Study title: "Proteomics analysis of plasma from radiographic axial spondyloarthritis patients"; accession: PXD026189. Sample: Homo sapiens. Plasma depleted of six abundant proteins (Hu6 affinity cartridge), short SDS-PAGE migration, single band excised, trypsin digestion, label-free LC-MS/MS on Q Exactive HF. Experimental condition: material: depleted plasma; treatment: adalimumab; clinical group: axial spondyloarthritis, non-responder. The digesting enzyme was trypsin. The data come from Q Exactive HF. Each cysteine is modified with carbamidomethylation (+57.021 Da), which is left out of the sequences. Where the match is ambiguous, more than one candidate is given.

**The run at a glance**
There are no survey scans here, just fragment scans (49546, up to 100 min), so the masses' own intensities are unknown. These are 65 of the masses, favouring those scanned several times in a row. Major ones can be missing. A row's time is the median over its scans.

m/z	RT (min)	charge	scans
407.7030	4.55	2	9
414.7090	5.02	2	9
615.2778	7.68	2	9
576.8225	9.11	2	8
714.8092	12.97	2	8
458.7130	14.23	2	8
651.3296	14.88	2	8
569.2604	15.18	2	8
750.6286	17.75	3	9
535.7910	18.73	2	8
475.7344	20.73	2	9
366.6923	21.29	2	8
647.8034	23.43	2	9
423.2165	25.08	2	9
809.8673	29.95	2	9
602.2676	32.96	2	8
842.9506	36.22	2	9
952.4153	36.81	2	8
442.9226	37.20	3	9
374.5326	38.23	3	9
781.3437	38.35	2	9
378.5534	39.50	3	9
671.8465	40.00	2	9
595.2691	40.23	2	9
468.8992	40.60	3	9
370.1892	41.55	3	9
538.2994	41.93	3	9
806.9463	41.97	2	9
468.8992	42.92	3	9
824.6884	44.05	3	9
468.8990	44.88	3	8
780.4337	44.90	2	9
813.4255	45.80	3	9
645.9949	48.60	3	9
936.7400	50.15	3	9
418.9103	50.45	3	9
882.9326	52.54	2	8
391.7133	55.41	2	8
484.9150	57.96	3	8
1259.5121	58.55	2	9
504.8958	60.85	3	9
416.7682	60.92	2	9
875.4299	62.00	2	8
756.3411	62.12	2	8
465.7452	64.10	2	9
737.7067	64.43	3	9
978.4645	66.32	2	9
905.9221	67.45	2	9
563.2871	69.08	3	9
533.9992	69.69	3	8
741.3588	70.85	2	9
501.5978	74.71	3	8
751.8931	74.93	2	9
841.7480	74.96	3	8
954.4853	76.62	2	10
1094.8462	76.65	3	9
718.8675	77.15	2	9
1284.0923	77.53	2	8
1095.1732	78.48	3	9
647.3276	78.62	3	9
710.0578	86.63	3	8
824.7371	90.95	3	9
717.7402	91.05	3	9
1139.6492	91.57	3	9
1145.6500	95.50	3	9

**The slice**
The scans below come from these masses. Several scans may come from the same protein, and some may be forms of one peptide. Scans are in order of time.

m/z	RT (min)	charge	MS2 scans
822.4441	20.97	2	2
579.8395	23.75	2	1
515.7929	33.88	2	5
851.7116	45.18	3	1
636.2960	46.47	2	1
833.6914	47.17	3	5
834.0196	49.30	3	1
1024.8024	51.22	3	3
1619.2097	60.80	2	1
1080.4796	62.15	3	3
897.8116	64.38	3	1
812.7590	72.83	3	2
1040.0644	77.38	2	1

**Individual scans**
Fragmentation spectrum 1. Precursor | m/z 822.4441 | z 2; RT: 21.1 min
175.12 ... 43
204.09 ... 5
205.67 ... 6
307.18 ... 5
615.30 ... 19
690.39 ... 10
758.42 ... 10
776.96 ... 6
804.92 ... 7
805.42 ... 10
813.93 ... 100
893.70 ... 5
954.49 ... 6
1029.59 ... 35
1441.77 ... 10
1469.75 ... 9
Proposed peptide: GLGCARPNKPGVYVR
Chance of being right: 60%
Protein: Plasminogen (PLG, P00747), if the peptide is right
Ions assigned: 175.12 -> y_1, 615.30 -> b_6, 690.39 -> y_6, 813.93 -> parent-NH3^2, 954.49 -> b_9, 1029.59 -> y_9, 1441.77 -> a_14, 1469.75 -> b_14

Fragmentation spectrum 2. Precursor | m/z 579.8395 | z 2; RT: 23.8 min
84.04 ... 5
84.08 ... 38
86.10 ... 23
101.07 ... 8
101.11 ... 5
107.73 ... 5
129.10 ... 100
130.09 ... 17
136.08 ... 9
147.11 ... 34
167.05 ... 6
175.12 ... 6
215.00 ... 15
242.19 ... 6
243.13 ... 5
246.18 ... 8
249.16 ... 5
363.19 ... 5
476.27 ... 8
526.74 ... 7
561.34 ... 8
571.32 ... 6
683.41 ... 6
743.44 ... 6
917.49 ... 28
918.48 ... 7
Proposed peptide: KLSSPAVITDK
Chance of being right: 99%
Protein: Plasminogen (PLG, P00747)
Ions assigned: 84.08 -> Imm-K-NH3, 86.10 -> Imm-L/I, 101.11 -> a_1, 129.10 -> y_1-H2O, 130.09 -> y_1-NH3, 147.11 -> y_1, 242.19 -> b_2, 363.19 -> y_3, 476.27 -> y_4, 571.32 -> parent-NH3^2, 683.41 -> b_7, 743.44 -> y_7, 917.49 -> y_9

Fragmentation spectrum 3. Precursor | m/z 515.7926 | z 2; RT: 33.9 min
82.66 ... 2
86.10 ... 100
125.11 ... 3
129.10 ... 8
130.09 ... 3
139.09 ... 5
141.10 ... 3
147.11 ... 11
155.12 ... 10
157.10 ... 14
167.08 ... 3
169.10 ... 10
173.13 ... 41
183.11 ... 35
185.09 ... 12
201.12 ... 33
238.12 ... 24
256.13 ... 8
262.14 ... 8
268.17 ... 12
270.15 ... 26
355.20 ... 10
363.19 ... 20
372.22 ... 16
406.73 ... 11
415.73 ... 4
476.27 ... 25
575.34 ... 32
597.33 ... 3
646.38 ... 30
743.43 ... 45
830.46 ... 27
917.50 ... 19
Against scan 2, this peptide measures about 128.09 Da lighter. Shared peaks include scan 2's y_1, y_3, y_4, y_7 and y_9.
Proposed peptide: LSSPAVITDK
Chance of being right: 99%
Protein: Plasminogen (PLG, P00747)
Ions assigned: 86.10 -> Imm-L/I, 129.10 -> y_1-H2O, 130.09 -> y_1-NH3, 141.10 -> internal PA-CO, 147.11 -> y_1, 157.10 -> internal SP-CO, 167.08 -> internal SP-H2O, 169.10 -> internal PA, 173.13 -> a_2, 183.11 -> b_2-H2O, 185.09 -> internal SP, 201.12 -> b_2, 238.12 -> internal SPA-H2O, 256.13 -> internal SPA, 262.14 -> y_2, 268.17 -> internal PAV, 270.15 -> b_3-H2O, 355.20 -> internal SPAV, 363.19 -> y_3, 372.22 -> y_7^2, 406.73 -> y_8-H2O^2, 415.73 -> y_8^2, 476.27 -> y_4, 575.34 -> y_5, 597.33 -> internal PAVITD, 646.38 -> y_6, 743.43 -> y_7, 830.46 -> y_8, 917.50 -> y_9

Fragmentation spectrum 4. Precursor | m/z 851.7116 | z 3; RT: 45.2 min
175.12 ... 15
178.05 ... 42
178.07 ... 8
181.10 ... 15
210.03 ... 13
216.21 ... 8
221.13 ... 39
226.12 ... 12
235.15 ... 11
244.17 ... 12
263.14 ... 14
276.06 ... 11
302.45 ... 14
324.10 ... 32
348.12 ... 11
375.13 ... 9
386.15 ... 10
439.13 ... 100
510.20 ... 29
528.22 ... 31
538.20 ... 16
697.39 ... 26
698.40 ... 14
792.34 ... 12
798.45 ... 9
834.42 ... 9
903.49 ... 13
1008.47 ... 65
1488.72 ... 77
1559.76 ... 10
Proposed peptide: YCDVPQCAAPSFDCGKPQVEPK
Chance of being right: 90%
Protein: Plasminogen (PLG, P00747)
Ions assigned: 226.12 -> internal PQ, 244.17 -> y_2, 276.06 -> internal CD, 324.10 -> b_2, 386.15 -> internal PQC, 439.13 -> b_3, 510.20 -> a_4, 528.22 -> internal PQCAA, 538.20 -> b_4, 697.39 -> y_6, 1008.47 -> y_18^2, 1488.72 -> y_13, 1559.76 -> y_14

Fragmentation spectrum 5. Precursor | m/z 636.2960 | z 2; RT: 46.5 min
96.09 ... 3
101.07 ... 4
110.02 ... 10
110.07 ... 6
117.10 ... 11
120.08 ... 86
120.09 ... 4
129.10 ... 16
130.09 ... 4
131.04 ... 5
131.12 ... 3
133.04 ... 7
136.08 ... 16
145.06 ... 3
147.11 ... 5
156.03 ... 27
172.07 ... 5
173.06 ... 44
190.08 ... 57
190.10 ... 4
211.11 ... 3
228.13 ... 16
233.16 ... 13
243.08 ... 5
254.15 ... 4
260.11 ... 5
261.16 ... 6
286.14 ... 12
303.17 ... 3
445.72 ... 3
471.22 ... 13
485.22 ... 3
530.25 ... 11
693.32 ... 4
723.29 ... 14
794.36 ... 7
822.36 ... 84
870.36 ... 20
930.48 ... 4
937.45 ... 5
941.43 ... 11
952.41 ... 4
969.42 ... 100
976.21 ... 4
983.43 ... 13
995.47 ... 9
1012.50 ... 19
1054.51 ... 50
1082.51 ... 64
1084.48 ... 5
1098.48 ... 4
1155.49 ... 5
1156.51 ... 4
Proposed peptide: VCNRYEFLNG
Chance of being right: 99%
Protein: Plasminogen (PLG, P00747)
Ions assigned: 120.08 -> Imm-F, 133.04 -> Imm-C(cam), 136.08 -> Imm-Y, 172.07 -> y_2-H2O, 173.06 -> y_2-NH3, 190.08 -> y_2, 228.13 -> internal LN, 233.16 -> internal FL-CO, 260.11 -> b_2, 261.16 -> internal FL, 286.14 -> y_3-NH3, 303.17 -> y_3, 485.22 -> b_7^2, 530.25 -> b_4, 693.32 -> b_5, 794.36 -> a_6, 822.36 -> b_6, 941.43 -> a_7, 969.42 -> b_7, 995.47 -> y_8-NH3, 1012.50 -> y_8, 1054.51 -> a_8, 1082.51 -> b_8, 1155.49 -> y_9-NH3

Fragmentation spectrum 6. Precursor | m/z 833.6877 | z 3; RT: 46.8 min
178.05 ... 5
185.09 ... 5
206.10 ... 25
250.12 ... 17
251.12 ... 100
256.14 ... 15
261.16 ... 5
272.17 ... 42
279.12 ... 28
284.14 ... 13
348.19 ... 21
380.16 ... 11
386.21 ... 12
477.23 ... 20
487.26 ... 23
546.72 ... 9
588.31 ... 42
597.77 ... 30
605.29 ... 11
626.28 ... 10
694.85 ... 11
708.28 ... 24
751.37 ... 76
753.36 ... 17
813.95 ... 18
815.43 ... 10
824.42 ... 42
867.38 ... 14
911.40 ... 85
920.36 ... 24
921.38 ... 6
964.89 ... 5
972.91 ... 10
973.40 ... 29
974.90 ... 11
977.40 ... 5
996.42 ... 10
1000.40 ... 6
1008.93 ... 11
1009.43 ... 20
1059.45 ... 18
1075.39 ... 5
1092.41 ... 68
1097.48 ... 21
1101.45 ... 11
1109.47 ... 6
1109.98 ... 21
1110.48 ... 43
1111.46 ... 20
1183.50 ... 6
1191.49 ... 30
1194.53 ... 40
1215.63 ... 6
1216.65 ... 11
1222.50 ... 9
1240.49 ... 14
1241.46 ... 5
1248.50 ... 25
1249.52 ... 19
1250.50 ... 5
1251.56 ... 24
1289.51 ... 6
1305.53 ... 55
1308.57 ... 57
Proposed peptide: NYCRNPDGDVGGPWCYTTNPR
Chance of being right: 99%
Protein: Plasminogen (PLG, P00747)
Ions assigned: 250.12 -> a_2, 256.14 -> internal PW-CO, 272.17 -> y_2, 284.14 -> internal PW, 386.21 -> y_3, 487.26 -> y_4, 546.72 -> b_9^2, 588.31 -> y_5, 597.77 -> y_9^2, 626.28 -> y_10^2, 708.28 -> b_5, 751.37 -> y_6, 911.40 -> y_7, 920.36 -> b_7, 977.40 -> b_8, 1075.39 -> b_9-NH3, 1092.41 -> b_9, 1097.48 -> y_8, 1111.46 -> y_19^2, 1191.49 -> b_10, 1194.53 -> y_9, 1248.50 -> b_11, 1251.56 -> y_10, 1305.53 -> b_12, 1308.57 -> y_11

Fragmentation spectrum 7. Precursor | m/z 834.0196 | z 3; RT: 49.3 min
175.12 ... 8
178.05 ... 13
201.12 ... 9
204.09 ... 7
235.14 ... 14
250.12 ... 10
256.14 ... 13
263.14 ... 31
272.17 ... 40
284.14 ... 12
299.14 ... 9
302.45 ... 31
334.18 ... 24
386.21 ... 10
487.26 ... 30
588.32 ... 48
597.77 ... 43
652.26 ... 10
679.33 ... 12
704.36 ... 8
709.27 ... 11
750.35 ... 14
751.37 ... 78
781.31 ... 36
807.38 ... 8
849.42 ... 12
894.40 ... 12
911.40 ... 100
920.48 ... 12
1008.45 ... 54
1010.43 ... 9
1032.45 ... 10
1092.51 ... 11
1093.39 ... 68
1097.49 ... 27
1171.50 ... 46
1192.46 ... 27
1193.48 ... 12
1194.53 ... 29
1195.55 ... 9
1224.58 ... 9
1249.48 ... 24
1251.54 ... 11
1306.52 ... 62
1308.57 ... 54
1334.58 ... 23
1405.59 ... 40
Relative to scan 6, this peptide measures about 1.00 Da heavier. The peaks in common include that scan's y_5, y_6, y_7, y_8, y_9, y_9^2, y_10 and y_11. Shifted by that mass: that scan's b_5 to 709.27, b_9 to 1093.39, b_11 to 1249.48, b_12 to 1306.52.
Proposed peptide: NYCRN(+0.98)PDGDVGGPWCYTTNPR
Chance of being right: 60%
Next best: N(+0.98)YCRNPDGDVGGPWCYTTNPR, 35%
Positional isomers that this scan does not fully resolve.
Protein: Plasminogen (PLG, P00747)
Ions assigned (first sequence): 175.12 -> y_1, 250.12 -> a_2, 256.14 -> internal PW-CO, 272.17 -> y_2, 284.14 -> internal PW, 386.21 -> y_3, 487.26 -> y_4, 588.32 -> y_5, 597.77 -> y_9^2, 709.27 -> b_5, 751.37 -> y_6, 911.40 -> y_7, 1093.39 -> b_9, 1097.49 -> y_8, 1192.46 -> b_10, 1193.48 -> y_20^2, 1194.53 -> y_9, 1249.48 -> b_11, 1251.54 -> y_10, 1306.52 -> b_12, 1308.57 -> y_11

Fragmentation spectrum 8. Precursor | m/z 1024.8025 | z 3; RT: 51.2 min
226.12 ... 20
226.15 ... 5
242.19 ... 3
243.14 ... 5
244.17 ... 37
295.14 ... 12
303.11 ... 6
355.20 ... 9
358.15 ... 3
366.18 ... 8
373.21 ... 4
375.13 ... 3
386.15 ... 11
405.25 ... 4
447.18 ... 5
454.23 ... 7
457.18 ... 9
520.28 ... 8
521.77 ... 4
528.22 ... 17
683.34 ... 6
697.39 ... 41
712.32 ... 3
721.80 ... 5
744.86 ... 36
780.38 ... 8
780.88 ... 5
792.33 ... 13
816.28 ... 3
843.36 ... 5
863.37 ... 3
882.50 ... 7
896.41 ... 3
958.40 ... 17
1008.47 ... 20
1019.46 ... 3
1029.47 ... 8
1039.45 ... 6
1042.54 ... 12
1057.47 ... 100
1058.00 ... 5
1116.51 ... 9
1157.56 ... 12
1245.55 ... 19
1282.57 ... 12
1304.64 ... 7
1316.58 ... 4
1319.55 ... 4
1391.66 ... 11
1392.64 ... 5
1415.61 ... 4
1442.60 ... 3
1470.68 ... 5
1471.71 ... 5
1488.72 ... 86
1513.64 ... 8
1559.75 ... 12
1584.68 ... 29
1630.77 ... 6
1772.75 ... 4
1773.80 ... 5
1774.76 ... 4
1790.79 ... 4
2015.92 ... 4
Against scan 4, the neutral mass is about 519.27 Da heavier. Recurring here: that scan's y_2, y_6, y_13, y_14 and y_18^2. Shifted by that mass: scan 4's b_2 to 843.36 (b_6 here), b_3 to 958.40 (b_7 here), b_4 to 1057.47 (b_8 here).
Proposed peptide: KLYDYCDVPQCAAPSFDCGKPQVEPK
Chance of being right: 99%
Protein: Plasminogen (PLG, P00747)
Ions assigned: 226.12 -> internal PQ, 226.15 -> y_2-H2O, 242.19 -> b_2, 244.17 -> y_2, 303.11 -> internal CAA, 355.20 -> y_3-H2O, 373.21 -> y_3, 375.13 -> internal CDV, 386.15 -> internal PQC, 405.25 -> b_3, 454.23 -> internal PQVE, 457.18 -> internal PQCA, 520.28 -> b_4, 521.77 -> y_9^2, 528.22 -> internal PQCAA, 683.34 -> b_5, 697.39 -> y_6, 721.80 -> b_11^2, 744.86 -> y_13^2, 780.38 -> y_14^2, 843.36 -> b_6, 882.50 -> y_8, 958.40 -> b_7, 1008.47 -> y_18^2, 1029.47 -> a_8, 1039.45 -> b_8-H2O, 1042.54 -> y_9, 1057.47 -> b_8, 1058.00 -> y_19^2, 1157.56 -> y_10, 1282.57 -> b_10, 1304.64 -> y_11, 1391.66 -> y_12, 1442.60 -> b_11, 1488.72 -> y_13, 1513.64 -> b_12, 1559.75 -> y_14, 1584.68 -> b_13, 1630.77 -> y_15, 1773.80 -> y_16-NH3, 2015.92 -> y_18

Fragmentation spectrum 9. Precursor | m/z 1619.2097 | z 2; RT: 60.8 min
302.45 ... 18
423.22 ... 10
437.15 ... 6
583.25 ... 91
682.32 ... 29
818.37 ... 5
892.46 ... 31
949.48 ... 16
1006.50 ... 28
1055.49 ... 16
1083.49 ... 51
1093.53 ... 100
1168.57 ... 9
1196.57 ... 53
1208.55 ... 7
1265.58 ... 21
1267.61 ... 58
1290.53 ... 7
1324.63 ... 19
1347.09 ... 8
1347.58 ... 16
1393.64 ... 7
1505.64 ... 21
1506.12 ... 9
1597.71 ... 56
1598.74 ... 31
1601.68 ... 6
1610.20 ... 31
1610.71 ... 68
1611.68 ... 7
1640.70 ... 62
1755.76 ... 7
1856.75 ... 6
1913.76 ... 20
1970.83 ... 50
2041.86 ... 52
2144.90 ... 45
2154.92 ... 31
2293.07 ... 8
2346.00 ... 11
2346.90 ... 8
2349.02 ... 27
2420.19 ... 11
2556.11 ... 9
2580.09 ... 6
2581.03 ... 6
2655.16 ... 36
Proposed peptide: VQSTELCAGHLAGGTDSCQGDSGGPLVCFEK
Chance of being right: 99%
Protein: Plasminogen (PLG, P00747)
Ions assigned: 423.22 -> y_3, 437.15 -> internal CFE, 583.25 -> y_4, 682.32 -> y_5, 818.37 -> b_7, 892.46 -> y_7, 949.48 -> y_8, 1006.50 -> y_9, 1055.49 -> a_10, 1083.49 -> b_10, 1093.53 -> y_10, 1196.57 -> b_11, 1208.55 -> y_11, 1265.58 -> y_12, 1267.61 -> b_12, 1290.53 -> y_25^2, 1324.63 -> b_13, 1347.09 -> y_26^2, 1347.58 -> y_26^2 13C, 1393.64 -> y_13, 1505.64 -> y_29^2, 1597.71 -> b_16, 1610.20 -> parent-H2O^2, 1610.71 -> parent-NH3^2, 1640.70 -> y_15, 1755.76 -> y_16, 1970.83 -> y_19, 2041.86 -> y_20, 2144.90 -> b_21, 2154.92 -> y_21, 2346.00 -> b_24, 2349.02 -> y_23, 2556.11 -> b_26, 2580.09 -> y_25, 2655.16 -> b_27

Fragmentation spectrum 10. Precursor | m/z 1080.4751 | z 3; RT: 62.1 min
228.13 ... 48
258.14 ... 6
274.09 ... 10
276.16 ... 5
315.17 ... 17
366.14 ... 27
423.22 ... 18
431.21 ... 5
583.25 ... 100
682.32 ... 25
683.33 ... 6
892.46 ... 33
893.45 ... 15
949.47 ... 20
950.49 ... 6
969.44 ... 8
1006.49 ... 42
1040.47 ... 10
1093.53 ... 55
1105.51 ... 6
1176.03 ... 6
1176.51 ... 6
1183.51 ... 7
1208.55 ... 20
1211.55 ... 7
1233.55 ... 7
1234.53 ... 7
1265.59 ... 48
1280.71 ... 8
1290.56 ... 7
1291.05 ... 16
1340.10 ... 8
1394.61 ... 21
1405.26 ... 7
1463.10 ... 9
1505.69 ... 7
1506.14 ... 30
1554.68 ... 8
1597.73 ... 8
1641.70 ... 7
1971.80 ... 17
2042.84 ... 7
Proposed peptide: VQSTELCAGHLAGGTDSCQ(+0.98)GDSGGPLVCFEK with an M+1 precursor
Chance of being right: 90%
Protein: Plasminogen (PLG, P00747)
Ions assigned: 228.13 -> b_2, 258.14 -> y_2-H2O, 276.16 -> y_2, 315.17 -> b_3, 423.22 -> y_3, 431.21 -> internal STEL, 583.25 -> y_4, 682.32 -> y_5, 892.46 -> y_7, 949.47 -> y_8, 1006.49 -> y_9, 1093.53 -> y_10, 1208.55 -> y_11, 1265.59 -> y_12, 1291.05 -> y_25^2, 1394.61 -> y_13, 1506.14 -> y_29^2, 1554.68 -> y_14, 1597.73 -> b_16, 1641.70 -> y_15, 1971.80 -> y_19, 2042.84 -> y_20

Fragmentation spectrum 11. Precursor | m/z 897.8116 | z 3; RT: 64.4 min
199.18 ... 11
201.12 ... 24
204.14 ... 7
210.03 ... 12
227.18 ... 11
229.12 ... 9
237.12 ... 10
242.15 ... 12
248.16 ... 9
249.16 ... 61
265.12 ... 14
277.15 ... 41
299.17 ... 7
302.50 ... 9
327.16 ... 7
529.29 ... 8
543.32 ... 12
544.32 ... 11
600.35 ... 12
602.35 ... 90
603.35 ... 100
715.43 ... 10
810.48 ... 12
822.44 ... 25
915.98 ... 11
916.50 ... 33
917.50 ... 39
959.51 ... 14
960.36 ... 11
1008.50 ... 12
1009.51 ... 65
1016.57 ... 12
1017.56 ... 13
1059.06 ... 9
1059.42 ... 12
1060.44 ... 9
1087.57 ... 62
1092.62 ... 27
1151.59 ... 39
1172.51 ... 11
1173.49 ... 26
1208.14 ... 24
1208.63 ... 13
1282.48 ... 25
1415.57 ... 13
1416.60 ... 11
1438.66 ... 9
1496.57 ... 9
Proposed peptide: YILQGVTSWGLGCARPNKPGVYVR
Chance of being right: 90%
Protein: Plasminogen (PLG, P00747)
Ions assigned: 249.16 -> a_2, 277.15 -> b_2, 299.17 -> internal LQG, 822.44 -> y_15^2, 1009.51 -> y_18^2, 1059.06 -> y_19^2, 1087.57 -> y_20^2, 1151.59 -> y_21^2, 1208.14 -> y_22^2

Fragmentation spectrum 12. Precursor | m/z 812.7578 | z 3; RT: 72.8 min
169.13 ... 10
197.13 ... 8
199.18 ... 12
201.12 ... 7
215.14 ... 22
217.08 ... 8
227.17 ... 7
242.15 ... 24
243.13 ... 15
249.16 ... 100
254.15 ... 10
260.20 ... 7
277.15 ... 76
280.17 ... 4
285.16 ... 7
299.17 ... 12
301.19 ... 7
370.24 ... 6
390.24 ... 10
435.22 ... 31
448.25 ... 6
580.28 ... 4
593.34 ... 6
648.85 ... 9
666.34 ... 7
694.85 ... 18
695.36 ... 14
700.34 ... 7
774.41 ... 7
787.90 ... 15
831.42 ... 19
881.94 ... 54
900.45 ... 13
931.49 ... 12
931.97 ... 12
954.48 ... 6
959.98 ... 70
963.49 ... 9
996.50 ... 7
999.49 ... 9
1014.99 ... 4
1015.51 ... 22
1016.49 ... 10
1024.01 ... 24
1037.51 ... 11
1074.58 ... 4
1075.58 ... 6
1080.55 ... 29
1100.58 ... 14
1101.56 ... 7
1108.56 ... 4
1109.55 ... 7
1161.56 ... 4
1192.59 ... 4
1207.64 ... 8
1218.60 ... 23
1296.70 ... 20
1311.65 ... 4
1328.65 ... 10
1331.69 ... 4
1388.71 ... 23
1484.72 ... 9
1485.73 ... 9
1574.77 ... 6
Compared with scan 11, the neutral mass is about 255.16 Da lighter. The peaks in common include scan 11's b_2. Moved by the same mass, divided by the ion's charge: that scan's y_15^2 to 694.85 (y_13^2 here), y_18^2 to 881.94 (y_16^2 here), y_19^2 to 931.49 (y_17^2 here), y_20^2 to 959.98 (y_18^2 here), y_21^2 to 1024.01 (y_19^2 here).
Proposed peptide: YILQGVTSWGLGCARPNKPGVY
Chance of being right: 99%
Protein: Plasminogen (PLG, P00747) (or a close relative)
Ions assigned: 199.18 -> internal IL-CO, 201.12 -> internal VT, 227.17 -> internal IL, 242.15 -> internal LQ, 249.16 -> a_2, 254.15 -> internal PGV, 277.15 -> b_2, 285.16 -> internal QGV, 299.17 -> internal LQG, 390.24 -> b_3, 435.22 -> y_4, 593.34 -> internal PNKPGV, 666.34 -> y_12^2, 694.85 -> y_13^2, 774.41 -> y_7, 787.90 -> y_14^2, 831.42 -> y_15^2, 881.94 -> y_16^2, 931.49 -> y_17^2, 959.98 -> y_18^2, 1014.99 -> y_19-H2O^2, 1015.51 -> y_19-NH3^2, 1024.01 -> y_19^2, 1080.55 -> y_20^2, 1218.60 -> y_11, 1331.69 -> y_12, 1388.71 -> y_13, 1574.77 -> y_14

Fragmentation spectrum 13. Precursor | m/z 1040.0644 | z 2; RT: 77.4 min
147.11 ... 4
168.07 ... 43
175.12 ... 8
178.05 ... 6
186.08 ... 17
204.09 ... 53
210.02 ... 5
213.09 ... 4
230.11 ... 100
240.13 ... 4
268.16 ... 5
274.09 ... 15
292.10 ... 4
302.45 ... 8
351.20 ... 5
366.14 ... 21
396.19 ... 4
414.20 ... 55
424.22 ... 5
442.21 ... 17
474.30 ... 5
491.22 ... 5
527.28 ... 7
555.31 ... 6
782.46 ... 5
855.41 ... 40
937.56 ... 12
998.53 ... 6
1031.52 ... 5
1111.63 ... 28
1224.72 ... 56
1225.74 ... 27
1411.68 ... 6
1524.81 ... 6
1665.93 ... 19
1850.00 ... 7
Proposed peptide: LSSPAVITDKVIPACLPSPN
Chance of being right: 90%
Protein: Plasminogen (PLG, P00747)
Ions assigned: 213.09 -> y_2-NH3, 230.11 -> y_2, 268.16 -> internal PAV, 396.19 -> y_4-H2O, 414.20 -> y_4, 442.21 -> internal IPAC, 527.28 -> y_5, 555.31 -> b_6, 855.41 -> y_8, 1111.63 -> b_11, 1224.72 -> b_12, 1524.81 -> y_14, 1665.93 -> b_16, 1850.00 -> b_18

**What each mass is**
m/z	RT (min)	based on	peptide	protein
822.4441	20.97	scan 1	GLGCARPNKPGVYVR (uncertain)	PLG, if the peptide is right
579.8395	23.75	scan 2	KLSSPAVITDK	PLG
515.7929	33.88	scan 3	LSSPAVITDK	PLG
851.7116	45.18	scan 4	YCDVPQCAAPSFDCGKPQVEPK	PLG
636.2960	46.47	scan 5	VCNRYEFLNG	PLG
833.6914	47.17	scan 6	NYCRNPDGDVGGPWCYTTNPR	PLG
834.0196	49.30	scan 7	NYCRN(+0.98)PDGDVGGPWCYTTNPR (site uncertain)	PLG
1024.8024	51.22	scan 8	KLYDYCDVPQCAAPSFDCGKPQVEPK	PLG
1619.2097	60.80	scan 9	VQSTELCAGHLAGGTDSCQGDSGGPLVCFEK	PLG
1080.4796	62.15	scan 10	VQSTELCAGHLAGGTDSCQ(+0.98)GDSGGPLVCFEK with an M+1 precursor	PLG
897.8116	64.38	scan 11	YILQGVTSWGLGCARPNKPGVYVR	PLG
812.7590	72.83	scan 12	YILQGVTSWGLGCARPNKPGVY	PLG (or a close relative)
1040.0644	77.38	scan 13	LSSPAVITDKVIPACLPSPN	PLG

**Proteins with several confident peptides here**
- Scans 2, 3, 4, 5, 6, 7, 8, 9, 10, 11, 12 and 13: 10 peptides of Plasminogen (PLG, P00747). These scans cover residues 529-575, 670-690, 728-737, 739-769 and 772-795 of its 810 residues. 1 of the peptides could also come from a close relative. Scan 1 may belong here too.